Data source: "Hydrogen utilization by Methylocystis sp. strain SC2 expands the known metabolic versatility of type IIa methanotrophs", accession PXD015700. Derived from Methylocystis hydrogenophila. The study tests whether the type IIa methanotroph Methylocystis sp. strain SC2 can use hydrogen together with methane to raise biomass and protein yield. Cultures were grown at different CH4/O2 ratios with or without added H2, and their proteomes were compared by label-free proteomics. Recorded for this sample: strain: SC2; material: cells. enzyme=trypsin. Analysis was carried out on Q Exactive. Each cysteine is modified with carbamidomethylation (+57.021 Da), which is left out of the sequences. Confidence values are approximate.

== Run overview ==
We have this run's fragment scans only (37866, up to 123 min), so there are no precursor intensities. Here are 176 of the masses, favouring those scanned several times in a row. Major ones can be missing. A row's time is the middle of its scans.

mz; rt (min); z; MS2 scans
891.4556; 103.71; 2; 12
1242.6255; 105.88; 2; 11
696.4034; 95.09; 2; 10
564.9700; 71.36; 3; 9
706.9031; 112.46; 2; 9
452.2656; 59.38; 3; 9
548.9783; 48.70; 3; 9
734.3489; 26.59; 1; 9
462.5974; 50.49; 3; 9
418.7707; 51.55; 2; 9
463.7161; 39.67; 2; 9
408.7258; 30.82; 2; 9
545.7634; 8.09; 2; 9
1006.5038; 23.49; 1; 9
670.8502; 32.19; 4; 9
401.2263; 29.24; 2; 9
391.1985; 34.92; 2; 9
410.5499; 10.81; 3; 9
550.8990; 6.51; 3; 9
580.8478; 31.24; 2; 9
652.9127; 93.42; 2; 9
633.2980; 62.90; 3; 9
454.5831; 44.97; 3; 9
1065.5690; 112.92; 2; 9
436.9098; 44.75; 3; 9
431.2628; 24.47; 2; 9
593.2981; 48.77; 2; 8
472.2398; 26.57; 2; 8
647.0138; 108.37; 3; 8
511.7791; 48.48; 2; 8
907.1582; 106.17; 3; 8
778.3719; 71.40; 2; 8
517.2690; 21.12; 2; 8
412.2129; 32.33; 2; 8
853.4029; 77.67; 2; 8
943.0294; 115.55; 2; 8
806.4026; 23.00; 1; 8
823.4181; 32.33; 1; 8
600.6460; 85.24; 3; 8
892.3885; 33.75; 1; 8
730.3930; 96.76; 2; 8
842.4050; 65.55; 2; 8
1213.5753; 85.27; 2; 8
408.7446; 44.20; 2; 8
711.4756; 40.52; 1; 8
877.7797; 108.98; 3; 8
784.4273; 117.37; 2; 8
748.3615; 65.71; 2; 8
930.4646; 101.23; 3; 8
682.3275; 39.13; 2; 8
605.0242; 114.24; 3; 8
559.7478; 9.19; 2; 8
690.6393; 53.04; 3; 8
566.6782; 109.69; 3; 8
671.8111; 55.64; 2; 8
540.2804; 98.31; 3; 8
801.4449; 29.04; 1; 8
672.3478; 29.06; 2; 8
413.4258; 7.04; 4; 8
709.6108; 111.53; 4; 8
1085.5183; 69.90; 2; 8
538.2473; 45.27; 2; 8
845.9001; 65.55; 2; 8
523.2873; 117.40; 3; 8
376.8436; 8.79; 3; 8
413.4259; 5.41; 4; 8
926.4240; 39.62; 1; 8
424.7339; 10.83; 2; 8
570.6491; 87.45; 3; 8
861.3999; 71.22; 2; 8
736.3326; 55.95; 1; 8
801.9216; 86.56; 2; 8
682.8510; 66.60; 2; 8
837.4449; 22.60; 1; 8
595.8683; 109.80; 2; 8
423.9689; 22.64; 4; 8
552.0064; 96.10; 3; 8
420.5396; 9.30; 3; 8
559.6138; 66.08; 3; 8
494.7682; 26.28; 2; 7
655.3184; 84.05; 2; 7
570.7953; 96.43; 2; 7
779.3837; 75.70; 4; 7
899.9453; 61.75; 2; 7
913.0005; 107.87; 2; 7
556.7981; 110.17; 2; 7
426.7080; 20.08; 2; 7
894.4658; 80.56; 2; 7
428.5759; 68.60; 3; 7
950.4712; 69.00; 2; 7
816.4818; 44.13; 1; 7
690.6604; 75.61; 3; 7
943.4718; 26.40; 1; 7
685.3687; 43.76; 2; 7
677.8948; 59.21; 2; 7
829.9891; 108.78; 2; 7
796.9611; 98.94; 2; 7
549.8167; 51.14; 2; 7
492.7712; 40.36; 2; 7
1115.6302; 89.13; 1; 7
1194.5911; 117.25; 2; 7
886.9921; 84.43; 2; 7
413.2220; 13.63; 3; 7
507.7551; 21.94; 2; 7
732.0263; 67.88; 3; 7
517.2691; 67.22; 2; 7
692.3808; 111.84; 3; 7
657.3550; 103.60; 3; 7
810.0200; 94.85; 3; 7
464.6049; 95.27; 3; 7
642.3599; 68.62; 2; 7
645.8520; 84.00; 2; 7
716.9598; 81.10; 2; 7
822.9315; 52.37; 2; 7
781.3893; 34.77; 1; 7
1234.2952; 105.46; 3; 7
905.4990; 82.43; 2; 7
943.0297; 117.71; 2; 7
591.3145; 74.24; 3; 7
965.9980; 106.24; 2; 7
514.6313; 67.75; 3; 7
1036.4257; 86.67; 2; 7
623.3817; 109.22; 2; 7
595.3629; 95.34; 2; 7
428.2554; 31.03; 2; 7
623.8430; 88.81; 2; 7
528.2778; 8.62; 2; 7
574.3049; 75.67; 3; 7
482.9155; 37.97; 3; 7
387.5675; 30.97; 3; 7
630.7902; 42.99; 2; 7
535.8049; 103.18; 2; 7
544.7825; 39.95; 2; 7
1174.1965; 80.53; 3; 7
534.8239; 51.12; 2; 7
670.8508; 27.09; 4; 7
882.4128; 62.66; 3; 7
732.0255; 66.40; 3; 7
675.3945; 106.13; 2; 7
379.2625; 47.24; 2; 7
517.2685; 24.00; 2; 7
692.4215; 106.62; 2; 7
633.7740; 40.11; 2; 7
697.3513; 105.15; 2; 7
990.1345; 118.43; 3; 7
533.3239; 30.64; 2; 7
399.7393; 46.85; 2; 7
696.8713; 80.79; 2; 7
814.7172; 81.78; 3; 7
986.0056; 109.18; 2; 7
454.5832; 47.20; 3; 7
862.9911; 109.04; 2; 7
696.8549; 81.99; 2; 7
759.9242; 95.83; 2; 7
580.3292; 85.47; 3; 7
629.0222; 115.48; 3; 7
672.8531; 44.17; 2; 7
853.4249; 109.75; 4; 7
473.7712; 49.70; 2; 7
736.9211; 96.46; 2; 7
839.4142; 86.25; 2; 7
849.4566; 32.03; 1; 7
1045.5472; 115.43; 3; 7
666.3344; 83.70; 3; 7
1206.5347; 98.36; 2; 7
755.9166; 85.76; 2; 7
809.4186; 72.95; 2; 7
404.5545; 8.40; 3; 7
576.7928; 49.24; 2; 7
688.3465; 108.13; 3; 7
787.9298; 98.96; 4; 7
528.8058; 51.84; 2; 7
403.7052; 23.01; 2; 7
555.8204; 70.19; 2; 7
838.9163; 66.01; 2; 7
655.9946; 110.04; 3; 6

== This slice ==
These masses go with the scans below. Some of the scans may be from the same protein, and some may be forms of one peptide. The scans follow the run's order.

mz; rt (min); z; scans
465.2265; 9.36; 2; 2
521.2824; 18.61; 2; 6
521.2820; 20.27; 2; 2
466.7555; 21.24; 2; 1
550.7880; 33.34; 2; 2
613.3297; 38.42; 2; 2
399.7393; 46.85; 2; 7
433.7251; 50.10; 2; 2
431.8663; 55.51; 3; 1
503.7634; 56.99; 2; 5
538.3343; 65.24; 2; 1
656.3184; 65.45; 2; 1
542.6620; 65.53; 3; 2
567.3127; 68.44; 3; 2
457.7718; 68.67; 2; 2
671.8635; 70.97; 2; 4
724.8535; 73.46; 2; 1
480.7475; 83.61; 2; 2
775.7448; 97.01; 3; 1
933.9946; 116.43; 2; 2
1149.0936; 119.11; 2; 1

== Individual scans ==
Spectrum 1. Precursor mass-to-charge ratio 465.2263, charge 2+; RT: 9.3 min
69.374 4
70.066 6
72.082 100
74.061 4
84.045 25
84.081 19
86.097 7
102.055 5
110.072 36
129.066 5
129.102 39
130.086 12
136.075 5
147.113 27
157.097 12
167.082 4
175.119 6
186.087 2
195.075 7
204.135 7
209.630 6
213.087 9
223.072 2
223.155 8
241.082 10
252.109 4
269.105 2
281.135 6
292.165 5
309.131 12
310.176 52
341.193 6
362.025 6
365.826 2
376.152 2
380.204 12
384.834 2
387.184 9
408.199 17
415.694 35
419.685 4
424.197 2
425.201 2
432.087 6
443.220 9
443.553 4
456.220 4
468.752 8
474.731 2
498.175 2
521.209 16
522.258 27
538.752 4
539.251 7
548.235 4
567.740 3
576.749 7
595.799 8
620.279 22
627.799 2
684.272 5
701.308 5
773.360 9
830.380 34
First choice: VGGGHPDYK (confidence 99%)
Source protein: CoA ester lyase (F7D13_08885, A0ABX6EJL8, Methylocystis rosea)
Ions assigned:
69.374 4 unassigned
70.066 6 P immonium
72.082 100 V immonium
74.061 4 unassigned
84.045 25 unassigned
84.081 19 K-NH3 immonium
86.097 7 unassigned
102.055 5 unassigned
110.072 36 H immonium
129.066 5 unassigned
129.102 39 a2
130.086 12 y1-NH3
136.075 5 Y immonium
147.113 27 y1
157.097 12 b2
167.082 4 unassigned
175.119 6 unassigned
186.087 2 unassigned
195.075 7 unassigned
204.135 7 unassigned
209.630 6 unassigned
213.087 9 internal PD
223.072 2 unassigned
223.155 8 unassigned
241.082 10 unassigned
252.109 4 internal GGH
269.105 2 unassigned
281.135 6 unassigned
292.165 5 y2-H2O
309.131 12 internal GGGH
310.176 52 y2
341.193 6 unassigned
362.025 6 unassigned
365.826 2 unassigned
376.152 2 internal PDY
380.204 12 a5
384.834 2 unassigned
387.184 9 y7^2
408.199 17 b5
415.694 35 y8^2
419.685 4 unassigned
424.197 2 unassigned
425.201 2 y3
432.087 6 unassigned
443.220 9 unassigned
443.553 4 unassigned
456.220 4 p-H2O^2
468.752 8 unassigned
474.731 2 unassigned
498.175 2 unassigned
521.209 16 unassigned
522.258 27 y4
538.752 4 unassigned
539.251 7 unassigned
548.235 4 unassigned
567.740 3 unassigned
576.749 7 unassigned
595.799 8 unassigned
620.279 22 b7
627.799 2 unassigned
684.272 5 unassigned
701.308 5 unassigned
773.360 9 y7
830.380 34 y8

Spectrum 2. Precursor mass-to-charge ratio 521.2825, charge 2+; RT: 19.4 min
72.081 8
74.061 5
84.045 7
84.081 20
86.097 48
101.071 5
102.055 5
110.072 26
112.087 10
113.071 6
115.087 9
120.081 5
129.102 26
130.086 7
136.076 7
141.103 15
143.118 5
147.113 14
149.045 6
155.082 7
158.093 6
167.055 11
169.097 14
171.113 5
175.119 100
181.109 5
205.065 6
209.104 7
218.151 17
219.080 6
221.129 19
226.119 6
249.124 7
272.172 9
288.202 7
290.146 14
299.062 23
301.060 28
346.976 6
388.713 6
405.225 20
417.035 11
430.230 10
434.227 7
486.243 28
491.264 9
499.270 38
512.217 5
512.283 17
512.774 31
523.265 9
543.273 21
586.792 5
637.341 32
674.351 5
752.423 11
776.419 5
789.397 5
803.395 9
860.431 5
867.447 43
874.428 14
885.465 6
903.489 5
First choice: TFRPLHDR (confidence 90%)
Source protein: Co-chaperonin GroES (groES, A0A3G8M9Q0, Methylocystis rosea)
Ions assigned:
72.081 8 unassigned
74.061 5 a1
84.045 7 unassigned
84.081 20 unassigned
86.097 48 L/I immonium
101.071 5 unassigned
102.055 5 unassigned
110.072 26 H immonium
112.087 10 R-NH3 immonium
113.071 6 unassigned
115.087 9 unassigned
120.081 5 F immonium
129.102 26 unassigned
130.086 7 unassigned
136.076 7 unassigned
141.103 15 unassigned
143.118 5 unassigned
147.113 14 unassigned
149.045 6 unassigned
155.082 7 unassigned
158.093 6 y1-NH3
167.055 11 unassigned
169.097 14 unassigned
171.113 5 unassigned
175.119 100 y1
181.109 5 unassigned
205.065 6 unassigned
209.104 7 unassigned
218.151 17 unassigned
219.080 6 unassigned
221.129 19 a2
226.119 6 unassigned
249.124 7 b2
272.172 9 unassigned
288.202 7 unassigned
290.146 14 y2
299.062 23 unassigned
301.060 28 unassigned
346.976 6 unassigned
388.713 6 y6-NH3^2
405.225 20 b3
417.035 11 unassigned
430.230 10 unassigned
434.227 7 b7^2
486.243 28 unassigned
491.264 9 unassigned
499.270 38 unassigned
512.217 5 unassigned
512.283 17 p-H2O^2
512.774 31 p-NH3^2
523.265 9 y4-NH3
543.273 21 unassigned
586.792 5 unassigned
637.341 32 y5
674.351 5 unassigned
752.423 11 b6
776.419 5 y6-NH3
789.397 5 unassigned
803.395 9 unassigned
860.431 5 unassigned
867.447 43 b7
874.428 14 unassigned
885.465 6 unassigned
903.489 5 unassigned

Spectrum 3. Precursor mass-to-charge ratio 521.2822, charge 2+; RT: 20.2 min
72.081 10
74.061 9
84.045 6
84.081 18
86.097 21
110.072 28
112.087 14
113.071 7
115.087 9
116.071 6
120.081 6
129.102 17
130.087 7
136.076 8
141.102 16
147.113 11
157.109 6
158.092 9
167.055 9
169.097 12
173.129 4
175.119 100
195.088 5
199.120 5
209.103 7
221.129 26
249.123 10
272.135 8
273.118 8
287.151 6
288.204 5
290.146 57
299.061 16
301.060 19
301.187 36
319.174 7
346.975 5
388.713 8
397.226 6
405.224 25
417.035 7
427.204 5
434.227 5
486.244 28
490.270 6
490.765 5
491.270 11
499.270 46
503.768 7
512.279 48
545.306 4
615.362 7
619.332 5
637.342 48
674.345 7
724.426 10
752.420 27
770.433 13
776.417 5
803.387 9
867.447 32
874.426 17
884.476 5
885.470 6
Same precursor as scan 2. The peaks in common include scan 2's b2, b3, b6, b7, b7^2, y1, y2 and y5.
First choice: TFRPLHDR (confidence 95%)
Source protein: Co-chaperonin GroES (groES, A0A3G8M9Q0, Methylocystis rosea)
Ions assigned:
72.081 10 unassigned
74.061 9 a1
84.045 6 unassigned
84.081 18 unassigned
86.097 21 L/I immonium
110.072 28 H immonium
112.087 14 R-NH3 immonium
113.071 7 unassigned
115.087 9 unassigned
116.071 6 unassigned
120.081 6 F immonium
129.102 17 unassigned
130.087 7 unassigned
136.076 8 unassigned
141.102 16 unassigned
147.113 11 unassigned
157.109 6 y1-H2O
158.092 9 y1-NH3
167.055 9 unassigned
169.097 12 unassigned
173.129 4 unassigned
175.119 100 y1
195.088 5 unassigned
199.120 5 unassigned
209.103 7 unassigned
221.129 26 a2
249.123 10 b2
272.135 8 y2-H2O
273.118 8 y2-NH3
287.151 6 unassigned
288.204 5 unassigned
290.146 57 y2
299.061 16 unassigned
301.060 19 unassigned
301.187 36 unassigned
319.174 7 y5^2
346.975 5 unassigned
388.713 8 y6-NH3^2
397.226 6 y6^2
405.224 25 b3
417.035 7 unassigned
427.204 5 y3
434.227 5 b7^2
486.244 28 unassigned
490.270 6 unassigned
490.765 5 unassigned
491.270 11 unassigned
499.270 46 unassigned
503.768 7 unassigned
512.279 48 p-H2O^2
545.306 4 unassigned
615.362 7 b5
619.332 5 y5-H2O
637.342 48 y5
674.345 7 unassigned
724.426 10 a6
752.420 27 b6
770.433 13 unassigned
776.417 5 y6-NH3
803.387 9 unassigned
867.447 32 b7
874.426 17 unassigned
884.476 5 unassigned
885.470 6 unassigned

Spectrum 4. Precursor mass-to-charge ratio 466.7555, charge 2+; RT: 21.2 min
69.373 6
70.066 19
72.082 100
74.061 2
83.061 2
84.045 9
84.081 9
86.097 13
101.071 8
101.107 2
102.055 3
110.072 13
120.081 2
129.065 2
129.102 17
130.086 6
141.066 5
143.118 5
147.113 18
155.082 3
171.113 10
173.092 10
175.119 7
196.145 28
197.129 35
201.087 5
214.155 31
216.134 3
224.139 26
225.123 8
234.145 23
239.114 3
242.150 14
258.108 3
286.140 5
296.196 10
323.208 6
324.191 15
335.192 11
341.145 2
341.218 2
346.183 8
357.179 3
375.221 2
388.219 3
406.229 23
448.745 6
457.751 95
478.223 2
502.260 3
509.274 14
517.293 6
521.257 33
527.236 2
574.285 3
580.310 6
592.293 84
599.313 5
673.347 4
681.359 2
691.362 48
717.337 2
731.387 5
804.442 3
First choice: QLVADATSK (confidence 99%)
Source protein: Protein-export protein SecB (secB, A0ABX6EHH8, Methylocystis rosea)
Ions assigned:
69.373 6 unassigned
70.066 19 unassigned
72.082 100 V immonium
74.061 2 T immonium
83.061 2 unassigned
84.045 9 Q-NH3 immonium
84.081 9 K-NH3 immonium
86.097 13 L/I immonium
101.071 8 a1
101.107 2 K immonium
102.055 3 unassigned
110.072 13 unassigned
120.081 2 unassigned
129.065 2 unassigned
129.102 17 y1-H2O
130.086 6 y1-NH3
141.066 5 unassigned
143.118 5 internal VA-CO
147.113 18 y1
155.082 3 internal AT-H2O
171.113 10 internal VA
173.092 10 internal AT
175.119 7 unassigned
196.145 28 unassigned
197.129 35 unassigned
201.087 5 unassigned
214.155 31 a2
216.134 3 y2-H2O
224.139 26 b2-H2O
225.123 8 b2-NH3
234.145 23 y2
239.114 3 unassigned
242.150 14 b2
258.108 3 internal ADA
286.140 5 internal VAD
296.196 10 unassigned
323.208 6 b3-H2O
324.191 15 b3-NH3
335.192 11 y3
341.145 2 unassigned
341.218 2 b3
346.183 8 y7^2
357.179 3 internal VADA
375.221 2 unassigned
388.219 3 y4-H2O
406.229 23 y4
448.745 6 unassigned
457.751 95 p-H2O^2
478.223 2 unassigned
502.260 3 unassigned
509.274 14 b5-H2O
517.293 6 unassigned
521.257 33 y5
527.236 2 unassigned
574.285 3 y6-H2O
580.310 6 b6-H2O
592.293 84 y6
599.313 5 unassigned
673.347 4 y7-H2O
681.359 2 b7-H2O
691.362 48 y7
717.337 2 unassigned
731.387 5 unassigned
804.442 3 y8

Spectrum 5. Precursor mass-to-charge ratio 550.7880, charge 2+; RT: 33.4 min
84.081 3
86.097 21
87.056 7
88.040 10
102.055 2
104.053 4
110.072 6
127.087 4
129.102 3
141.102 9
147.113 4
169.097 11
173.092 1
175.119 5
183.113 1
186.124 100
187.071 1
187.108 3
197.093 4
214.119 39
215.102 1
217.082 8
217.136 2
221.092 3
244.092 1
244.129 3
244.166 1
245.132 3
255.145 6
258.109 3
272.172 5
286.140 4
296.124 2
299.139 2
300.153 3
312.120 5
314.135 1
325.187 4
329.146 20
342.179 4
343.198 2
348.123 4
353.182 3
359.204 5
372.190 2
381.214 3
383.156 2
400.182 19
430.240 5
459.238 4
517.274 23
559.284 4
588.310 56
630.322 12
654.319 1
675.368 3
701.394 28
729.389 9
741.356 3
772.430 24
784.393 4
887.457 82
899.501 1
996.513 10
First choice: NVDAIASASPR (confidence 99%)
Source protein: CoA ester lyase (F7D13_08885, A0ABX6EJL8, Methylocystis rosea)
Ions assigned:
84.081 3 unassigned
86.097 21 L/I immonium
87.056 7 a1
88.040 10 D immonium
102.055 2 unassigned
104.053 4 unassigned
110.072 6 unassigned
127.087 4 unassigned
129.102 3 unassigned
141.102 9 unassigned
147.113 4 unassigned
169.097 11 unassigned
173.092 1 unassigned
175.119 5 y1
183.113 1 unassigned
186.124 100 a2
187.071 1 internal DA
187.108 3 internal VD-CO
197.093 4 b2-NH3
214.119 39 b2
215.102 1 internal VD
217.082 8 unassigned
217.136 2 unassigned
221.092 3 unassigned
244.092 1 unassigned
244.129 3 unassigned
244.166 1 unassigned
245.132 3 unassigned
255.145 6 y2-NH3
258.109 3 unassigned
272.172 5 y2
286.140 4 internal VDA
296.124 2 unassigned
299.139 2 unassigned
300.153 3 internal DAI
312.120 5 b3-NH3
314.135 1 unassigned
325.187 4 unassigned
329.146 20 b3
342.179 4 y3-NH3
343.198 2 internal AIAS
348.123 4 unassigned
353.182 3 unassigned
359.204 5 y3
372.190 2 a4
381.214 3 unassigned
383.156 2 b4-NH3
400.182 19 b4
430.240 5 y4
459.238 4 unassigned
517.274 23 y5
559.284 4 unassigned
588.310 56 y6
630.322 12 unassigned
654.319 1 unassigned
675.368 3 unassigned
701.394 28 y7
729.389 9 unassigned
741.356 3 unassigned
772.430 24 y8
784.393 4 unassigned
887.457 82 y9
899.501 1 unassigned
996.513 10 unassigned

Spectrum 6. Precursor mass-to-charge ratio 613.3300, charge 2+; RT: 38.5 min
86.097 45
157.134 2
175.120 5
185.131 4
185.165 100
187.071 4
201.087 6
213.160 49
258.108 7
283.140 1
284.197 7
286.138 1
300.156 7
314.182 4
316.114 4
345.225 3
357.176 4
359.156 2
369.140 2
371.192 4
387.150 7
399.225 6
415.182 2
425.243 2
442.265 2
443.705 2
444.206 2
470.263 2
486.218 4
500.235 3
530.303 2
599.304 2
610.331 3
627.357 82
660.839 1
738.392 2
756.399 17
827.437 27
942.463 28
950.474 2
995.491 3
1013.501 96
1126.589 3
First choice: VIADAEPGQGLR (confidence 99%)
Source protein: CoA ester lyase (F7D13_08885, A0ABX6EJL8, Methylocystis rosea)
Ions assigned:
86.097 45 L/I immonium
157.134 2 unassigned
175.120 5 y1
185.131 4 unassigned
185.165 100 a2
187.071 4 internal AD
201.087 6 internal AE
213.160 49 b2
258.108 7 internal ADA
283.140 1 internal PGQ
284.197 7 b3
286.138 1 unassigned
300.156 7 internal IAD
314.182 4 y6^2
316.114 4 internal DAE
345.225 3 y3
357.176 4 unassigned
359.156 2 unassigned
369.140 2 unassigned
371.192 4 internal IADA
387.150 7 internal ADAE
399.225 6 b4
415.182 2 unassigned
425.243 2 unassigned
442.265 2 a5
443.705 2 unassigned
444.206 2 unassigned
470.263 2 b5
486.218 4 unassigned
500.235 3 unassigned
530.303 2 y5
599.304 2 b6
610.331 3 y6-NH3
627.357 82 y6
660.839 1 unassigned
738.392 2 y7-H2O
756.399 17 y7
827.437 27 y8
942.463 28 y9
950.474 2 unassigned
995.491 3 y10-H2O
1013.501 96 y10
1126.589 3 y11

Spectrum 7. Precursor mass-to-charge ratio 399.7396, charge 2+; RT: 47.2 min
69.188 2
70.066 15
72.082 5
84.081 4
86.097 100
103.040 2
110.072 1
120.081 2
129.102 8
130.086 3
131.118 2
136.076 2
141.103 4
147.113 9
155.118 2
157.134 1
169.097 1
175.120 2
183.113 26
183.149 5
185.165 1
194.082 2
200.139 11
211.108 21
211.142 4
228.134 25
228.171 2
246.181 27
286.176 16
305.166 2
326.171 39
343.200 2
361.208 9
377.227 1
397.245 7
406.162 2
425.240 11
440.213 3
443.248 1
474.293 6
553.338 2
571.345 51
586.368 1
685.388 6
First choice: LNPLDVK (confidence 99%)
Source protein: Co-chaperonin GroES (groES, A0A3G8M9Q0, Methylocystis rosea)
Ions assigned:
69.188 2 unassigned
70.066 15 P immonium
72.082 5 V immonium
84.081 4 K-NH3 immonium
86.097 100 L/I immonium
103.040 2 unassigned
110.072 1 unassigned
120.081 2 unassigned
129.102 8 y1-H2O
130.086 3 y1-NH3
131.118 2 unassigned
136.076 2 unassigned
141.103 4 unassigned
147.113 9 y1
155.118 2 unassigned
157.134 1 unassigned
169.097 1 unassigned
175.120 2 unassigned
183.113 26 unassigned
183.149 5 unassigned
185.165 1 unassigned
194.082 2 unassigned
200.139 11 a2
211.108 21 b2-NH3
211.142 4 unassigned
228.134 25 b2
228.171 2 y2-H2O
246.181 27 y2
286.176 16 y5^2
305.166 2 unassigned
326.171 39 internal PLD
343.200 2 y6^2
361.208 9 y3
377.227 1 unassigned
397.245 7 unassigned
406.162 2 unassigned
425.240 11 internal PLDV
440.213 3 internal NPLD
443.248 1 unassigned
474.293 6 y4
553.338 2 y5-H2O
571.345 51 y5
586.368 1 unassigned
685.388 6 y6

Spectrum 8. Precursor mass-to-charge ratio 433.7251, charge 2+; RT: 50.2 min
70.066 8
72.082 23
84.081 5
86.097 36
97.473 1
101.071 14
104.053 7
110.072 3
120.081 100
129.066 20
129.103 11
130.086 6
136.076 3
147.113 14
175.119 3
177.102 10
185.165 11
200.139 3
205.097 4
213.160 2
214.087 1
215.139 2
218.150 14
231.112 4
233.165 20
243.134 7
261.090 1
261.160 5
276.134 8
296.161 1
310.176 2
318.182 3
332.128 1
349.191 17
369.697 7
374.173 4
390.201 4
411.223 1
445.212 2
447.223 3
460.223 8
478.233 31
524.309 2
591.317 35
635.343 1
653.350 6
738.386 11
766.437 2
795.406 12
First choice: AGFIEMAK (confidence 99%)
Source protein: CoA ester lyase (F7D13_08885, A0ABX6EJL8, Methylocystis rosea)
Ions assigned:
70.066 8 unassigned
72.082 23 unassigned
84.081 5 K-NH3 immonium
86.097 36 L/I immonium
97.473 1 unassigned
101.071 14 a2
104.053 7 M immonium
110.072 3 unassigned
120.081 100 F immonium
129.066 20 b2
129.103 11 y1-H2O
130.086 6 y1-NH3
136.076 3 unassigned
147.113 14 y1
175.119 3 unassigned
177.102 10 internal GF-CO
185.165 11 unassigned
200.139 3 y2-H2O
205.097 4 internal GF
213.160 2 unassigned
214.087 1 unassigned
215.139 2 internal IE-CO
218.150 14 y2
231.112 4 unassigned
233.165 20 internal FI-CO
243.134 7 internal IE
261.090 1 internal EM
261.160 5 internal FI
276.134 8 b3
296.161 1 y5^2
310.176 2 unassigned
318.182 3 internal GFI
332.128 1 internal EMA
349.191 17 y3
369.697 7 y6^2
374.173 4 internal IEM
390.201 4 internal FIE
411.223 1 unassigned
445.212 2 internal IEMA
447.223 3 internal GFIE
460.223 8 y4-H2O
478.233 31 y4
524.309 2 unassigned
591.317 35 y5
635.343 1 unassigned
653.350 6 unassigned
738.386 11 y6
766.437 2 unassigned
795.406 12 y7
Likely interfering peptide: VLELTYK [z=2] - 213.160 [b2]; 310.176 [y2]; 411.223 [y3]; 524.309 [y4]; 653.350 [y5]; 766.437 [y6]

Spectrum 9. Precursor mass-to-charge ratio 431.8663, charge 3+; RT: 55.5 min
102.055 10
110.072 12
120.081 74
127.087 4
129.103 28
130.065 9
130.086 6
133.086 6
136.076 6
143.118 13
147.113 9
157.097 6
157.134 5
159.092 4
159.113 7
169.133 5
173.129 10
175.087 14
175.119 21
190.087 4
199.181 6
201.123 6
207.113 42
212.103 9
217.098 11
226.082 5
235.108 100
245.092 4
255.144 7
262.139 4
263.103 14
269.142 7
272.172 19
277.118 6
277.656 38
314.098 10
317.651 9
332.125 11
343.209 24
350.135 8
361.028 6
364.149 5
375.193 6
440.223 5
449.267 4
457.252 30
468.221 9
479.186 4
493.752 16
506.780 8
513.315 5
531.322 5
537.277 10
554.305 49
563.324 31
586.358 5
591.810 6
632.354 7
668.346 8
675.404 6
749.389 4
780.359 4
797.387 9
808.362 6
First choice: DFSFENPNAPR (confidence 99%)
Source protein: Protein-export protein SecB (secB, A0ABX6EHH8, Methylocystis rosea)
Ions assigned:
102.055 10 E immonium
110.072 12 unassigned
120.081 74 F immonium
127.087 4 unassigned
129.103 28 unassigned
130.065 9 unassigned
130.086 6 unassigned
133.086 6 unassigned
136.076 6 unassigned
143.118 13 unassigned
147.113 9 unassigned
157.097 6 unassigned
157.134 5 unassigned
159.092 4 unassigned
159.113 7 unassigned
169.133 5 unassigned
173.129 10 unassigned
175.087 14 unassigned
175.119 21 y1
190.087 4 unassigned
199.181 6 unassigned
201.123 6 unassigned
207.113 42 unassigned
212.103 9 internal NP
217.098 11 unassigned
226.082 5 unassigned
235.108 100 a2
245.092 4 b2-H2O
255.144 7 y2-NH3
262.139 4 unassigned
263.103 14 b2
269.142 7 y5-NH3^2
272.172 19 y2
277.118 6 internal FE
277.656 38 y5^2
314.098 10 unassigned
317.651 9 unassigned
332.125 11 b3-H2O
343.209 24 y3
350.135 8 b3
361.028 6 unassigned
364.149 5 internal SFE
375.193 6 unassigned
440.223 5 y4-NH3
449.267 4 unassigned
457.252 30 y4
468.221 9 unassigned
479.186 4 unassigned
493.752 16 unassigned
506.780 8 unassigned
513.315 5 unassigned
531.322 5 unassigned
537.277 10 y5-NH3
554.305 49 y5
563.324 31 unassigned
586.358 5 unassigned
591.810 6 unassigned
632.354 7 unassigned
668.346 8 y6
675.404 6 unassigned
749.389 4 unassigned
780.359 4 y7-NH3
797.387 9 y7
808.362 6 unassigned

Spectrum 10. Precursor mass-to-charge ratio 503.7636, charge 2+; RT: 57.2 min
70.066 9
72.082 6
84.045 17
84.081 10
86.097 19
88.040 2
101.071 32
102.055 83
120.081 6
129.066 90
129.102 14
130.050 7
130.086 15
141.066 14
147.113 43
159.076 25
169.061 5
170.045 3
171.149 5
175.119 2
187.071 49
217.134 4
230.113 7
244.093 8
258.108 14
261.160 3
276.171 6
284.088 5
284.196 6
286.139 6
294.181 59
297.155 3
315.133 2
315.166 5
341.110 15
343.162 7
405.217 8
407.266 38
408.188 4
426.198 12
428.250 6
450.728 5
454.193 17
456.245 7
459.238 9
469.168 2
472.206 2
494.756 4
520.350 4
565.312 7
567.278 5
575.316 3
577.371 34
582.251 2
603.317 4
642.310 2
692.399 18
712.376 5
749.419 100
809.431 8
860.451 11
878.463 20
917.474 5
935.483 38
First choice: AGEGDGLLFK (confidence 99%)
Source protein: Protein-export protein SecB (secB, A0ABX6EHH8, Methylocystis rosea)
Ions assigned:
70.066 9 unassigned
72.082 6 unassigned
84.045 17 E-H2O immonium
84.081 10 K-NH3 immonium
86.097 19 L/I immonium
88.040 2 D immonium
101.071 32 a2
102.055 83 E immonium
120.081 6 F immonium
129.066 90 b2
129.102 14 y1-H2O
130.050 7 unassigned
130.086 15 y1-NH3
141.066 14 unassigned
147.113 43 y1
159.076 25 internal GE-CO
169.061 5 internal GE-H2O
170.045 3 unassigned
171.149 5 unassigned
175.119 2 unassigned
187.071 49 internal GE
217.134 4 unassigned
230.113 7 a3
244.093 8 internal GEG
258.108 14 b3
261.160 3 internal LF
276.171 6 y2-H2O
284.088 5 unassigned
284.196 6 internal GLL
286.139 6 internal DGL
294.181 59 y2
297.155 3 unassigned
315.133 2 b4
315.166 5 unassigned
341.110 15 unassigned
343.162 7 internal GDGL
405.217 8 unassigned
407.266 38 y3
408.188 4 unassigned
426.198 12 unassigned
428.250 6 unassigned
450.728 5 unassigned
454.193 17 unassigned
456.245 7 unassigned
459.238 9 y9-H2O^2
469.168 2 b6-H2O
472.206 2 unassigned
494.756 4 p-H2O^2
520.350 4 y4
565.312 7 unassigned
567.278 5 unassigned
575.316 3 unassigned
577.371 34 y5
582.251 2 b7-H2O
603.317 4 unassigned
642.310 2 unassigned
692.399 18 y6
712.376 5 unassigned
749.419 100 y7
809.431 8 unassigned
860.451 11 y8-H2O
878.463 20 y8
917.474 5 y9-H2O
935.483 38 y9

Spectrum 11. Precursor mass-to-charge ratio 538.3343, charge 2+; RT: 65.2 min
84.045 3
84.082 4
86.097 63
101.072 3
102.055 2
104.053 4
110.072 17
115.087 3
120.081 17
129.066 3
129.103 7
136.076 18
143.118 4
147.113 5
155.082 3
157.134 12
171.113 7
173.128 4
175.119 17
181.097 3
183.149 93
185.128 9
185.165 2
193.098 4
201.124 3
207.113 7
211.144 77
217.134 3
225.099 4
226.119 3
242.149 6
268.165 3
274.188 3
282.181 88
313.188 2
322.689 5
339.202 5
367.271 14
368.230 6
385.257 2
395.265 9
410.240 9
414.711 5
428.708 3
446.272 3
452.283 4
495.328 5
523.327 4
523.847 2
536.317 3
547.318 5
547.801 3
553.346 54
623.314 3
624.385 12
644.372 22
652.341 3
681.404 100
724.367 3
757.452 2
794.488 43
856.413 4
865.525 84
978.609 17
First choice: PLAIGAPAPLR (confidence 99%)
Source protein: CoA ester lyase (F7D13_08885, A0ABX6EJL8, Methylocystis rosea)
Ions assigned:
84.045 3 unassigned
84.082 4 unassigned
86.097 63 L/I immonium
101.072 3 internal GA-CO
102.055 2 unassigned
104.053 4 unassigned
110.072 17 unassigned
115.087 3 unassigned
120.081 17 unassigned
129.066 3 internal GA
129.103 7 unassigned
136.076 18 unassigned
143.118 4 internal IG-CO
147.113 5 unassigned
155.082 3 unassigned
157.134 12 internal LA-CO
171.113 7 internal IG
173.128 4 unassigned
175.119 17 y1
181.097 3 unassigned
183.149 93 a2
185.128 9 internal LA
185.165 2 unassigned
193.098 4 unassigned
201.124 3 unassigned
207.113 7 unassigned
211.144 77 b2
217.134 3 unassigned
225.099 4 unassigned
226.119 3 internal GAP
242.149 6 internal AIG
268.165 3 unassigned
274.188 3 unassigned
282.181 88 b3
313.188 2 internal AIGA
322.689 5 unassigned
339.202 5 internal IGAP
367.271 14 a4
368.230 6 y3-NH3
385.257 2 y3
395.265 9 b4
410.240 9 unassigned
414.711 5 unassigned
428.708 3 unassigned
446.272 3 unassigned
452.283 4 b5
495.328 5 a6
523.327 4 b6
523.847 2 unassigned
536.317 3 y5-NH3
547.318 5 unassigned
547.801 3 unassigned
553.346 54 y5
623.314 3 unassigned
624.385 12 y6
644.372 22 unassigned
652.341 3 unassigned
681.404 100 y7
724.367 3 unassigned
757.452 2 unassigned
794.488 43 y8
856.413 4 unassigned
865.525 84 y9
978.609 17 y10

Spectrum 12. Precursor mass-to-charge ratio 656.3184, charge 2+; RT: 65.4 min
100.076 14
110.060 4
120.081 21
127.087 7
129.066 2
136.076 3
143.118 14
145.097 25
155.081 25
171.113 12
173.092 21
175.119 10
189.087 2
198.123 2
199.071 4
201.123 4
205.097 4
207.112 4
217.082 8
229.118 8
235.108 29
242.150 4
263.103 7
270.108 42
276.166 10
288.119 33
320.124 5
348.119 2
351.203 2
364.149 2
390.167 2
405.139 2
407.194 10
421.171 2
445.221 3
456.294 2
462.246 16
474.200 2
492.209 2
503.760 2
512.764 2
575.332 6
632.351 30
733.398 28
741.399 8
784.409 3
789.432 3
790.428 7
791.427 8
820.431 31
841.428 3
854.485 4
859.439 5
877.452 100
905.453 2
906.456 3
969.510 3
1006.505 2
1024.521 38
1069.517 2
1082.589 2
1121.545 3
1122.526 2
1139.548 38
First choice: ATDFGSTGLWTR (confidence 99%)
Source protein: CoA ester lyase (F7D13_08885, A0ABX6EJL8, Methylocystis rosea)
Ions assigned:
100.076 14 unassigned
110.060 4 unassigned
120.081 21 F immonium
127.087 7 unassigned
129.066 2 unassigned
136.076 3 unassigned
143.118 14 internal GL-CO
145.097 25 a2
155.081 25 b2-H2O
171.113 12 internal GL
173.092 21 b2
175.119 10 y1
189.087 2 internal ST
198.123 2 unassigned
199.071 4 internal TD-H2O
201.123 4 unassigned
205.097 4 internal FG
207.112 4 unassigned
217.082 8 internal TD
229.118 8 unassigned
235.108 29 internal DF-CO
242.150 4 unassigned
263.103 7 internal DF
270.108 42 b3-H2O
276.166 10 y2
288.119 33 b3
320.124 5 internal DFG
348.119 2 unassigned
351.203 2 unassigned
364.149 2 internal TDF
390.167 2 unassigned
405.139 2 unassigned
407.194 10 unassigned
421.171 2 internal TDFG
445.221 3 y3-NH3
456.294 2 unassigned
462.246 16 y3
474.200 2 b5-H2O
492.209 2 b5
503.760 2 y9-H2O^2
512.764 2 y9^2
575.332 6 y4
632.351 30 y5
733.398 28 y6
741.399 8 unassigned
784.409 3 unassigned
789.432 3 unassigned
790.428 7 unassigned
791.427 8 unassigned
820.431 31 y7
841.428 3 unassigned
854.485 4 unassigned
859.439 5 y8-H2O
877.452 100 y8
905.453 2 unassigned
906.456 3 unassigned
969.510 3 unassigned
1006.505 2 y9-H2O
1024.521 38 y9
1069.517 2 unassigned
1082.589 2 unassigned
1121.545 3 y10-H2O
1122.526 2 y10-NH3
1139.548 38 y10

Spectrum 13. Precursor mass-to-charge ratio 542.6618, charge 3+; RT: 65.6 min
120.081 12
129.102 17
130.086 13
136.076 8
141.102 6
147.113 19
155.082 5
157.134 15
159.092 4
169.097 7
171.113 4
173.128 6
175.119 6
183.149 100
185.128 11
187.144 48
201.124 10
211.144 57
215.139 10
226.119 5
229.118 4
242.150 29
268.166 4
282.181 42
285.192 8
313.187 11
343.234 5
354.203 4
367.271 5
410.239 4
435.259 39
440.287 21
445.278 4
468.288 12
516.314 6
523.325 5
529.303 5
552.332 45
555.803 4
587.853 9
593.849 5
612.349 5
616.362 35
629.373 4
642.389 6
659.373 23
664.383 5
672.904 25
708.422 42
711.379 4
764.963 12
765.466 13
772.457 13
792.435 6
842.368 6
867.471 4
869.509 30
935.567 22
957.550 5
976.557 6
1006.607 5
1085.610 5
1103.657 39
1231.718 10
Relative to scan 11, this peptide measures about 550.31 Da heavier. Shared peaks include that scan's b2, b3 and b6. Shifted by that mass: that scan's y3 to 935.567 (y8 here), y5 to 1103.657 (y10 here), y7 to 1231.718 (y12 here).
First choice: PLAIGAPAPLREPPVK (confidence 99%)
Source protein: CoA ester lyase (F7D13_08885, A0ABX6EJL8, Methylocystis rosea)
Ions assigned:
120.081 12 unassigned
129.102 17 y1-H2O
130.086 13 y1-NH3
136.076 8 unassigned
141.102 6 internal AP-CO
147.113 19 y1
155.082 5 unassigned
157.134 15 internal LA-CO
159.092 4 unassigned
169.097 7 internal AP
171.113 4 internal IG
173.128 6 unassigned
175.119 6 unassigned
183.149 100 a2
185.128 11 internal LA
187.144 48 unassigned
201.124 10 unassigned
211.144 57 b2
215.139 10 unassigned
226.119 5 internal GAP
229.118 4 unassigned
242.150 29 internal AIG
268.166 4 unassigned
282.181 42 b3
285.192 8 unassigned
313.187 11 internal AIGA
343.234 5 y3
354.203 4 unassigned
367.271 5 unassigned
410.239 4 unassigned
435.259 39 unassigned
440.287 21 y4
445.278 4 unassigned
468.288 12 y8^2
516.314 6 unassigned
523.325 5 b6
529.303 5 unassigned
552.332 45 y10^2
555.803 4 unassigned
587.853 9 y11^2
593.849 5 b12^2
612.349 5 unassigned
616.362 35 y12^2
629.373 4 unassigned
642.389 6 unassigned
659.373 23 unassigned
664.383 5 internal PAPLRE
672.904 25 y13^2
708.422 42 y14^2
711.379 4 unassigned
764.963 12 y15^2
765.466 13 y15^2 13C
772.457 13 unassigned
792.435 6 unassigned
842.368 6 unassigned
867.471 4 unassigned
869.509 30 unassigned
935.567 22 y8
957.550 5 unassigned
976.557 6 unassigned
1006.607 5 y9
1085.610 5 unassigned
1103.657 39 y10
1231.718 10 y12

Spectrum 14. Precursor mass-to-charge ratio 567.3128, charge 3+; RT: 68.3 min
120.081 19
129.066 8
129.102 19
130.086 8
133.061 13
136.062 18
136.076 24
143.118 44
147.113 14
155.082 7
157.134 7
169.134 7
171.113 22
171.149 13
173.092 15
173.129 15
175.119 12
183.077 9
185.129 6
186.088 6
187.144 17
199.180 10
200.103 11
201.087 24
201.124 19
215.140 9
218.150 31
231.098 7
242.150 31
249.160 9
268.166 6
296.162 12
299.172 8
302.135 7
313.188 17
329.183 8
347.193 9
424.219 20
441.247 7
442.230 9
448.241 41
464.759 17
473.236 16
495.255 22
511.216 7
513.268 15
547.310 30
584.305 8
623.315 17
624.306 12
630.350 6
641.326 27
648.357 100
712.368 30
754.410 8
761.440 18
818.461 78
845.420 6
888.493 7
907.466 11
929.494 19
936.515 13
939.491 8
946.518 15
First choice: EALQAAGLQGITVTEAK (confidence 99%)
Source protein: Nitrogen regulatory protein P-II (EHO51_09285, A0A3G8M591, Methylocystis rosea)
Ions assigned:
120.081 19 unassigned
129.066 8 internal AG
129.102 19 y1-H2O
130.086 8 y1-NH3
133.061 13 unassigned
136.062 18 unassigned
136.076 24 unassigned
143.118 44 internal GL-CO
147.113 14 y1
155.082 7 unassigned
157.134 7 internal AL-CO
169.134 7 unassigned
171.113 22 internal GL
171.149 13 unassigned
173.092 15 a2
173.129 15 unassigned
175.119 12 unassigned
183.077 9 b2-H2O
185.129 6 internal AL
186.088 6 internal QG
187.144 17 internal IT-CO
199.180 10 unassigned
200.103 11 internal QA
201.087 24 b2
201.124 19 y2-NH3
215.140 9 internal IT
218.150 31 y2
231.098 7 internal TE
242.150 31 internal LQ
249.160 9 unassigned
268.166 6 unassigned
296.162 12 b3-H2O
299.172 8 internal GLQ
302.135 7 internal TEA
313.188 17 internal ALQ
329.183 8 y3-H2O
347.193 9 y3
424.219 20 b4-H2O
441.247 7 unassigned
442.230 9 b4
448.241 41 y4
464.759 17 y9-H2O^2
473.236 16 unassigned
495.255 22 b5-H2O
511.216 7 unassigned
513.268 15 b5
547.310 30 y5
584.305 8 b6
623.315 17 b7-H2O
624.306 12 unassigned
630.350 6 y6-H2O
641.326 27 b7
648.357 100 y6
712.368 30 unassigned
754.410 8 b8
761.440 18 y7
818.461 78 y8
845.420 6 unassigned
888.493 7 unassigned
907.466 11 unassigned
929.494 19 y9-NH3
936.515 13 unassigned
939.491 8 b10
946.518 15 y9

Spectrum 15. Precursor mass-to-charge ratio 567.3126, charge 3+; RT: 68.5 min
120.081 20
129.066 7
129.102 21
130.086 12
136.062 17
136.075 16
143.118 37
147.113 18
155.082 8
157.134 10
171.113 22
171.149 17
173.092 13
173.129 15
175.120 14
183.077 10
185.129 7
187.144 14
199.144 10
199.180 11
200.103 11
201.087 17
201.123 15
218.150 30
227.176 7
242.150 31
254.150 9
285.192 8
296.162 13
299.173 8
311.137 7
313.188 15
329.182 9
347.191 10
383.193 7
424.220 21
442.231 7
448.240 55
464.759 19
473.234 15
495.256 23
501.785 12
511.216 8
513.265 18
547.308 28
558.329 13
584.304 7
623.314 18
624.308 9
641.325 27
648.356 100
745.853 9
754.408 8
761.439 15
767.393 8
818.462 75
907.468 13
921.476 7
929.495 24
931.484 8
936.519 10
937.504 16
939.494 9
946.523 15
Same precursor as scan 14 and at about the same time. The peaks in common include that scan's y2, y3, y4, y5, y6, y7, y8 and y9.
First choice: EALQAAGLQGITVTEAK (confidence 99%)
Source protein: Nitrogen regulatory protein P-II (EHO51_09285, A0A3G8M591, Methylocystis rosea)
Ions assigned:
120.081 20 unassigned
129.066 7 internal AG
129.102 21 y1-H2O
130.086 12 y1-NH3
136.062 17 unassigned
136.075 16 unassigned
143.118 37 internal GL-CO
147.113 18 y1
155.082 8 unassigned
157.134 10 internal AL-CO
171.113 22 internal GL
171.149 17 unassigned
173.092 13 a2
173.129 15 unassigned
175.120 14 unassigned
183.077 10 b2-H2O
185.129 7 internal AL
187.144 14 unassigned
199.144 10 unassigned
199.180 11 unassigned
200.103 11 internal QA
201.087 17 b2
201.123 15 y2-NH3
218.150 30 y2
227.176 7 unassigned
242.150 31 internal LQ
254.150 9 unassigned
285.192 8 unassigned
296.162 13 b3-H2O
299.173 8 internal GLQ
311.137 7 unassigned
313.188 15 internal ALQ
329.182 9 y3-H2O
347.191 10 y3
383.193 7 unassigned
424.220 21 b4-H2O
442.231 7 b4
448.240 55 y4
464.759 19 y9-H2O^2
473.234 15 unassigned
495.256 23 b5-H2O
501.785 12 unassigned
511.216 8 unassigned
513.265 18 b5
547.308 28 y5
558.329 13 unassigned
584.304 7 b6
623.314 18 b7-H2O
624.308 9 unassigned
641.325 27 b7
648.356 100 y6
745.853 9 unassigned
754.408 8 b8
761.439 15 y7
767.393 8 unassigned
818.462 75 y8
907.468 13 unassigned
921.476 7 b10-H2O
929.495 24 y9-NH3
931.484 8 unassigned
936.519 10 unassigned
937.504 16 unassigned
939.494 9 b10
946.523 15 y9

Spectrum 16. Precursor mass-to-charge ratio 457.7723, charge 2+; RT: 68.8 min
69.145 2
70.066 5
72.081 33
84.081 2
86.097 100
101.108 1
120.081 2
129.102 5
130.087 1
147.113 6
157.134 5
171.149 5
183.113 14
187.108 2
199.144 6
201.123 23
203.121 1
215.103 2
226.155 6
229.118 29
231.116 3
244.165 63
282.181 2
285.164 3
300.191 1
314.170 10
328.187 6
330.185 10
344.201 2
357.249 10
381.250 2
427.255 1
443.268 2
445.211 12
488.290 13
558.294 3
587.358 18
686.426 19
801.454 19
First choice: LDVVMLPK (confidence 99%)
Source protein: CoA ester lyase (F7D13_08885, A0ABX6EJL8, Methylocystis rosea)
Ions assigned:
69.145 2 unassigned
70.066 5 P immonium
72.081 33 V immonium
84.081 2 K-NH3 immonium
86.097 100 L/I immonium
101.108 1 K immonium
120.081 2 unassigned
129.102 5 y1-H2O
130.087 1 y1-NH3
147.113 6 y1
157.134 5 unassigned
171.149 5 internal VV-CO
183.113 14 unassigned
187.108 2 internal DV-CO
199.144 6 internal VV
201.123 23 a2
203.121 1 internal VM-CO
215.103 2 internal DV
226.155 6 y2-H2O
229.118 29 b2
231.116 3 internal VM
244.165 63 y2
282.181 2 unassigned
285.164 3 unassigned
300.191 1 a3
314.170 10 internal DVV
328.187 6 b3
330.185 10 internal VVM
344.201 2 internal VML
357.249 10 y3
381.250 2 unassigned
427.255 1 b4
443.268 2 internal VVML
445.211 12 internal DVVM
488.290 13 y4
558.294 3 b5
587.358 18 y5
686.426 19 y6
801.454 19 y7

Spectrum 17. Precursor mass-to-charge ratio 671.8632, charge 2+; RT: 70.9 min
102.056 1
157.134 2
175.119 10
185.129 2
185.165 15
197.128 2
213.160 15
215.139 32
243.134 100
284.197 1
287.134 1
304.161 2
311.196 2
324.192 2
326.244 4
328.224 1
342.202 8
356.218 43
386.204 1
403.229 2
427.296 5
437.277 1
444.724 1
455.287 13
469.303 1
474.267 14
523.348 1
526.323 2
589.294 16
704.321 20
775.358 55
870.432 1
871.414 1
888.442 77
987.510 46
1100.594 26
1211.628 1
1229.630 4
First choice: IEIVLADDAVER (confidence 99%)
Source protein: Nitrogen regulatory protein P-II (EHO51_09285, A0A3G8M591, Methylocystis rosea)
Ions assigned:
102.056 1 E immonium
157.134 2 internal LA-CO
175.119 10 y1
185.129 2 internal LA
185.165 15 internal IV-CO
197.128 2 unassigned
213.160 15 internal IV
215.139 32 a2
243.134 100 b2
284.197 1 internal VLA
287.134 1 y2-NH3
304.161 2 y2
311.196 2 unassigned
324.192 2 internal EIV-H2O
326.244 4 internal IVL
328.224 1 a3
342.202 8 internal EIV
356.218 43 b3
386.204 1 y3-NH3
403.229 2 y3
427.296 5 unassigned
437.277 1 b4-H2O
444.724 1 y8^2
455.287 13 b4
469.303 1 unassigned
474.267 14 y4
523.348 1 unassigned
526.323 2 unassigned
589.294 16 y5
704.321 20 y6
775.358 55 y7
870.432 1 y8-H2O
871.414 1 y8-NH3
888.442 77 y8
987.510 46 y9
1100.594 26 y10
1211.628 1 y11-H2O
1229.630 4 y11

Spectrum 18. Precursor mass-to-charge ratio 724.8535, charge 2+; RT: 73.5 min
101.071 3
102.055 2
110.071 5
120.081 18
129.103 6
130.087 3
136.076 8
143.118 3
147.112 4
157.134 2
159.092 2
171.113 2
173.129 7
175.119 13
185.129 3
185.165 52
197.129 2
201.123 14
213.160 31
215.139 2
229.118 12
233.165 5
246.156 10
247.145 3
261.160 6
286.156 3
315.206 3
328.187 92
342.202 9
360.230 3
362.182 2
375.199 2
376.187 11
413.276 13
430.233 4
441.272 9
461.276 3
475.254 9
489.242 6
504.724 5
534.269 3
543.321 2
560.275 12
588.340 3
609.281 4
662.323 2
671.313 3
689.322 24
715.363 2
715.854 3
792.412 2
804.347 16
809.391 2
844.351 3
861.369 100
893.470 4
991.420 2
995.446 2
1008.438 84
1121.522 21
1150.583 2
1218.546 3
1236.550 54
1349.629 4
First choice: VLDLFGDEANEAR (confidence 99%)
Source protein: DUF4239 domain-containing protein (EHO51_00395, A0A3G8MCA7, Methylocystis rosea)
Ions assigned:
101.071 3 unassigned
102.055 2 E immonium
110.071 5 unassigned
120.081 18 F immonium
129.103 6 unassigned
130.087 3 unassigned
136.076 8 unassigned
143.118 3 unassigned
147.112 4 unassigned
157.134 2 unassigned
159.092 2 unassigned
171.113 2 unassigned
173.129 7 unassigned
175.119 13 y1
185.129 3 unassigned
185.165 52 a2
197.129 2 unassigned
201.123 14 internal LD-CO
213.160 31 b2
215.139 2 unassigned
229.118 12 internal LD
233.165 5 internal LF-CO
246.156 10 y2
247.145 3 unassigned
261.160 6 internal LF
286.156 3 unassigned
315.206 3 unassigned
328.187 92 b3
342.202 9 internal LDL
360.230 3 unassigned
362.182 2 unassigned
375.199 2 y3
376.187 11 internal DLF
413.276 13 a4
430.233 4 unassigned
441.272 9 b4
461.276 3 unassigned
475.254 9 unassigned
489.242 6 y4
504.724 5 y9^2
534.269 3 unassigned
543.321 2 unassigned
560.275 12 y5
588.340 3 b5
609.281 4 unassigned
662.323 2 unassigned
671.313 3 y6-H2O
689.322 24 y6
715.363 2 unassigned
715.854 3 p-H2O^2
792.412 2 unassigned
804.347 16 y7
809.391 2 unassigned
844.351 3 y8-NH3
861.369 100 y8
893.470 4 unassigned
991.420 2 y9-NH3
995.446 2 unassigned
1008.438 84 y9
1121.522 21 y10
1150.583 2 unassigned
1218.546 3 y11-H2O
1236.550 54 y11
1349.629 4 y12

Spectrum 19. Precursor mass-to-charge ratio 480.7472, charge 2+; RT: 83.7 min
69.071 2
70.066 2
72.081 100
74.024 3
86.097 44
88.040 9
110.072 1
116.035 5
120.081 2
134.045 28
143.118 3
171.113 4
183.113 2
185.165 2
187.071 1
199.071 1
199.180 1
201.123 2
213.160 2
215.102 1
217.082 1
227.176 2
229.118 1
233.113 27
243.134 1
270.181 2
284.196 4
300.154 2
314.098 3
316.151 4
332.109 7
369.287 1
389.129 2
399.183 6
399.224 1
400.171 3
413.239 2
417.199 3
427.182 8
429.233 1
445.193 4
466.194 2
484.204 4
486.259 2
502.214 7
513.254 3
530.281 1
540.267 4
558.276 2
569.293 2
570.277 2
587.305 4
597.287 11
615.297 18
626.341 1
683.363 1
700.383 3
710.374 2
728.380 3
First choice: ESDILGIVD (confidence 99%)
Source protein: Co-chaperonin GroES (groES, A0A3G8M9Q0, Methylocystis rosea)
Ions assigned:
69.071 2 unassigned
70.066 2 unassigned
72.081 100 V immonium
74.024 3 unassigned
86.097 44 L/I immonium
88.040 9 D immonium
110.072 1 unassigned
116.035 5 y1-H2O
120.081 2 unassigned
134.045 28 y1
143.118 3 internal LG-CO
171.113 4 internal LG
183.113 2 unassigned
185.165 2 internal IV-CO
187.071 1 unassigned
199.071 1 b2-H2O
199.180 1 internal IL-CO
201.123 2 internal DI-CO
213.160 2 internal IV
215.102 1 y2-H2O
217.082 1 b2
227.176 2 internal IL
229.118 1 internal DI
233.113 27 y2
243.134 1 unassigned
270.181 2 internal GIV
284.196 4 internal ILG
300.154 2 unassigned
314.098 3 b3-H2O
316.151 4 internal SDI
332.109 7 b3
369.287 1 unassigned
389.129 2 unassigned
399.183 6 unassigned
399.224 1 internal DILG
400.171 3 unassigned
413.239 2 unassigned
417.199 3 a4
427.182 8 b4-H2O
429.233 1 internal SDIL
445.193 4 b4
466.194 2 unassigned
484.204 4 unassigned
486.259 2 unassigned
502.214 7 unassigned
513.254 3 unassigned
530.281 1 a5
540.267 4 b5-H2O
558.276 2 b5
569.293 2 unassigned
570.277 2 unassigned
587.305 4 a6
597.287 11 b6-H2O
615.297 18 b6
626.341 1 unassigned
683.363 1 unassigned
700.383 3 a7
710.374 2 b7-H2O
728.380 3 b7

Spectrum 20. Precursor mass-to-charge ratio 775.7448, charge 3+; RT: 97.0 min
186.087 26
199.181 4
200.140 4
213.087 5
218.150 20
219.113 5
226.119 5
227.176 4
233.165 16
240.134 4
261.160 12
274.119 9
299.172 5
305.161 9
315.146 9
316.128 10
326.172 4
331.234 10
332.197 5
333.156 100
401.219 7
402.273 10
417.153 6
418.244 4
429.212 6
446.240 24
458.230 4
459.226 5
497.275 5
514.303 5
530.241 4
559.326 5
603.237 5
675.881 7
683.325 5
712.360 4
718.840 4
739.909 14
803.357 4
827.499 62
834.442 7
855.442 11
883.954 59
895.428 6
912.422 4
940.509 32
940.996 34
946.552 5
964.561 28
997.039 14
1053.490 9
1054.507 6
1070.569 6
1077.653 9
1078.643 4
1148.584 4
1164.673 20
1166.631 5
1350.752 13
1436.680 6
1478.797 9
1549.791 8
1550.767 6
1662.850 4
First choice: NAFLLGCAGAWSLHPSQIAIAK (confidence 99%)
Source protein: CoA ester lyase (F7D13_08885, A0ABX6EJL8, Methylocystis rosea)
Ions assigned:
186.087 26 b2
199.181 4 internal LL-CO
200.140 4 y2-H2O
213.087 5 unassigned
218.150 20 y2
219.113 5 internal AF
226.119 5 unassigned
227.176 4 internal LL
233.165 16 internal FL-CO
240.134 4 unassigned
261.160 12 internal FL
274.119 9 internal WS
299.172 5 unassigned
305.161 9 a3
315.146 9 b3-H2O
316.128 10 b3-NH3
326.172 4 unassigned
331.234 10 y3
332.197 5 internal AFL
333.156 100 b3
401.219 7 unassigned
402.273 10 y4
417.153 6 unassigned
418.244 4 a4
429.212 6 b4-NH3
446.240 24 b4
458.230 4 unassigned
459.226 5 unassigned
497.275 5 internal PSQIA
514.303 5 unassigned
530.241 4 unassigned
559.326 5 b5
603.237 5 unassigned
675.881 7 y12^2
683.325 5 unassigned
712.360 4 unassigned
718.840 4 unassigned
739.909 14 y14^2
803.357 4 unassigned
827.499 62 y8
834.442 7 unassigned
855.442 11 y16^2
883.954 59 y17^2
895.428 6 unassigned
912.422 4 unassigned
940.509 32 unassigned
940.996 34 unassigned
946.552 5 y9-H2O
964.561 28 y9
997.039 14 y19^2
1053.490 9 unassigned
1054.507 6 unassigned
1070.569 6 y20^2
1077.653 9 unassigned
1078.643 4 unassigned
1148.584 4 unassigned
1164.673 20 y11
1166.631 5 unassigned
1350.752 13 y12
1436.680 6 unassigned
1478.797 9 unassigned
1549.791 8 unassigned
1550.767 6 unassigned
1662.850 4 unassigned

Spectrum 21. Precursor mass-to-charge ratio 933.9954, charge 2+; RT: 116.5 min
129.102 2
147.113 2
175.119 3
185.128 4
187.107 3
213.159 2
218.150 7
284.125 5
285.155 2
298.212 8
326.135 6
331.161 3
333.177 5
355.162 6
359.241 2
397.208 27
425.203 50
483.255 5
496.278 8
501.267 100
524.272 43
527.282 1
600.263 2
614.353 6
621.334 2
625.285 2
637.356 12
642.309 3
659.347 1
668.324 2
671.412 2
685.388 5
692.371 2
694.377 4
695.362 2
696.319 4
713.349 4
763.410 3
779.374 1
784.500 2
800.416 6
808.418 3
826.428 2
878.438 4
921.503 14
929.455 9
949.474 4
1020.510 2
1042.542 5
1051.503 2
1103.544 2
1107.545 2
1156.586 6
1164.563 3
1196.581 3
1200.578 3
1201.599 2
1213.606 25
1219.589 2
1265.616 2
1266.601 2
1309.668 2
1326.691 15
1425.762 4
First choice: QVDVVLGNLEDAIPADAK (confidence 99%)
Source protein: CoA ester lyase (F7D13_08885, A0ABX6EJL8, Methylocystis rosea)
Ions assigned:
129.102 2 y1-H2O
147.113 2 y1
175.119 3 unassigned
185.128 4 internal AI
187.107 3 unassigned
213.159 2 internal VL
218.150 7 y2
284.125 5 internal PAD
285.155 2 internal LGN
298.212 8 unassigned
326.135 6 b3-NH3
331.161 3 unassigned
333.177 5 y3
355.162 6 internal PADA
359.241 2 unassigned
397.208 27 internal DAIP
425.203 50 b4-NH3
483.255 5 y5-H2O
496.278 8 unassigned
501.267 100 y5
524.272 43 b5-NH3
527.282 1 unassigned
600.263 2 unassigned
614.353 6 y6
621.334 2 unassigned
625.285 2 unassigned
637.356 12 b6-NH3
642.309 3 unassigned
659.347 1 unassigned
668.324 2 unassigned
671.412 2 unassigned
685.388 5 y7
692.371 2 unassigned
694.377 4 b7-NH3
695.362 2 unassigned
696.319 4 unassigned
713.349 4 unassigned
763.410 3 unassigned
779.374 1 unassigned
784.500 2 unassigned
800.416 6 y8
808.418 3 b8-NH3
826.428 2 unassigned
878.438 4 unassigned
921.503 14 b9-NH3
929.455 9 y9
949.474 4 unassigned
1020.510 2 unassigned
1042.542 5 y10
1051.503 2 unassigned
1103.544 2 unassigned
1107.545 2 unassigned
1156.586 6 y11
1164.563 3 unassigned
1196.581 3 y12-NH3
1200.578 3 unassigned
1201.599 2 unassigned
1213.606 25 y12
1219.589 2 unassigned
1265.616 2 unassigned
1266.601 2 unassigned
1309.668 2 y13-NH3
1326.691 15 y13
1425.762 4 y14

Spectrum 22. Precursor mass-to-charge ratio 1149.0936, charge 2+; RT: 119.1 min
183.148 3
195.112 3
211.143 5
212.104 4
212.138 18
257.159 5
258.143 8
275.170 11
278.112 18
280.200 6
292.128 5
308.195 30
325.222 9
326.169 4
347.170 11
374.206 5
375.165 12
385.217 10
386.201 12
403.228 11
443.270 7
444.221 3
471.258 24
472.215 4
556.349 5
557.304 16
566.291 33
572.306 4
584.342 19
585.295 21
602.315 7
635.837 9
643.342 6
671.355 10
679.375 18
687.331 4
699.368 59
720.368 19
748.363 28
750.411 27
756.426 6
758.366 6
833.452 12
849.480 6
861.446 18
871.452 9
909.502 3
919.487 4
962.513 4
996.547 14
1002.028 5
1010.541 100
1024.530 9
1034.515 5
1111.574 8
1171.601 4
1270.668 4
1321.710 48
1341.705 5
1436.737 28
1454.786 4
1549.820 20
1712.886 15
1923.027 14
First choice: GGYPPLYIDPIDFVALYQQK (confidence 99%)
Source protein: Protein-export protein SecB (secB, A0ABX6EHH8, Methylocystis rosea)
Ions assigned:
183.148 3 internal PL-CO
195.112 3 internal PP
211.143 5 internal PL
212.104 4 unassigned
212.138 18 unassigned
257.159 5 y2-H2O
258.143 8 y2-NH3
275.170 11 y2
278.112 18 b3
280.200 6 unassigned
292.128 5 internal YQ
308.195 30 internal PPL
325.222 9 unassigned
326.169 4 internal IDP
347.170 11 a4
374.206 5 internal PLY
375.165 12 b4
385.217 10 y3-H2O
386.201 12 y3-NH3
403.228 11 y3
443.270 7 unassigned
444.221 3 a5
471.258 24 internal YPPL
472.215 4 b5
556.349 5 unassigned
557.304 16 a6
566.291 33 y4
572.306 4 internal PIDFV
584.342 19 internal PPLYI
585.295 21 b6
602.315 7 internal PLYID
635.837 9 unassigned
643.342 6 internal PIDFVA
671.355 10 unassigned
679.375 18 y5
687.331 4 unassigned
699.368 59 internal PPLYID
720.368 19 a7
748.363 28 b7
750.411 27 y6
756.426 6 unassigned
758.366 6 unassigned
833.452 12 a8
849.480 6 y7
861.446 18 b8
871.452 9 unassigned
909.502 3 unassigned
919.487 4 unassigned
962.513 4 unassigned
996.547 14 y8
1002.028 5 y17-NH3^2
1010.541 100 y17^2
1024.530 9 unassigned
1034.515 5 unassigned
1111.574 8 y9
1171.601 4 unassigned
1270.668 4 unassigned
1321.710 48 y11
1341.705 5 unassigned
1436.737 28 y12
1454.786 4 unassigned
1549.820 20 y13
1712.886 15 y14
1923.027 14 y16

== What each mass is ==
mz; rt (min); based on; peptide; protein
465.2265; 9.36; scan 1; VGGGHPDYK; CoA ester lyase (A0ABX6EJL8)
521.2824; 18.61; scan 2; TFRPLHDR; groES
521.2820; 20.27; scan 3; TFRPLHDR; groES
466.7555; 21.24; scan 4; QLVADATSK; secB
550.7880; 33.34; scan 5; NVDAIASASPR; CoA ester lyase (A0ABX6EJL8)
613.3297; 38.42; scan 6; VIADAEPGQGLR; CoA ester lyase (A0ABX6EJL8)
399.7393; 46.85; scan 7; LNPLDVK; groES
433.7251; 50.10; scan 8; AGFIEMAK; CoA ester lyase (A0ABX6EJL8)
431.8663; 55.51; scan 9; DFSFENPNAPR; secB
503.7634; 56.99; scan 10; AGEGDGLLFK; secB
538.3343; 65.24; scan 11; PLAIGAPAPLR; CoA ester lyase (A0ABX6EJL8)
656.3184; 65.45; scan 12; ATDFGSTGLWTR; CoA ester lyase (A0ABX6EJL8)
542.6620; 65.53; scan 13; PLAIGAPAPLREPPVK; CoA ester lyase (A0ABX6EJL8)
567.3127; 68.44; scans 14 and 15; EALQAAGLQGITVTEAK; Nitrogen regulatory protein P-II (A0A3G8M591)
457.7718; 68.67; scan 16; LDVVMLPK; CoA ester lyase (A0ABX6EJL8)
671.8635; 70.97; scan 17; IEIVLADDAVER; Nitrogen regulatory protein P-II (A0A3G8M591)
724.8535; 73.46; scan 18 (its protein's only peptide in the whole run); VLDLFGDEANEAR; DUF4239 domain-containing protein (A0A3G8MCA7) (rests on one peptide)
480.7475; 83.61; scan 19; ESDILGIVD; groES
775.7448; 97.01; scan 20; NAFLLGCAGAWSLHPSQIAIAK; CoA ester lyase (A0ABX6EJL8)
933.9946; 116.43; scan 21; QVDVVLGNLEDAIPADAK; CoA ester lyase (A0ABX6EJL8)
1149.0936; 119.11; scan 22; GGYPPLYIDPIDFVALYQQK; secB

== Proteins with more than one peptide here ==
- Scans 1, 5, 6, 8, 11, 12, 13, 16, 20 and 21: 10 peptides of CoA ester lyase (F7D13_08885, A0ABX6EJL8, Methylocystis rosea). These scans cover residues 10-25, 50-67, 72-91, 115-122, 163-173, 195-215 and 261-282 of its 347 residues.
- Scans 2, 3, 7 and 19: 3 peptides of Co-chaperonin GroES (groES, A0A3G8M9Q0, Methylocystis rosea). These scans cover residues 2-9, 54-60 and 87-95 of its 95 residues.
- Scans 4, 9, 10 and 22: 4 peptides of Protein-export protein SecB (secB, A0ABX6EHH8, Methylocystis rosea). These scans cover residues 28-38, 75-84 and 121-149 of its 162 residues.
- Scans 14, 15 and 17: 2 peptides of Nitrogen regulatory protein P-II (EHO51_09285, A0A3G8M591, Methylocystis rosea). These scans cover residues 18-34 and 61-72 of its 112 residues.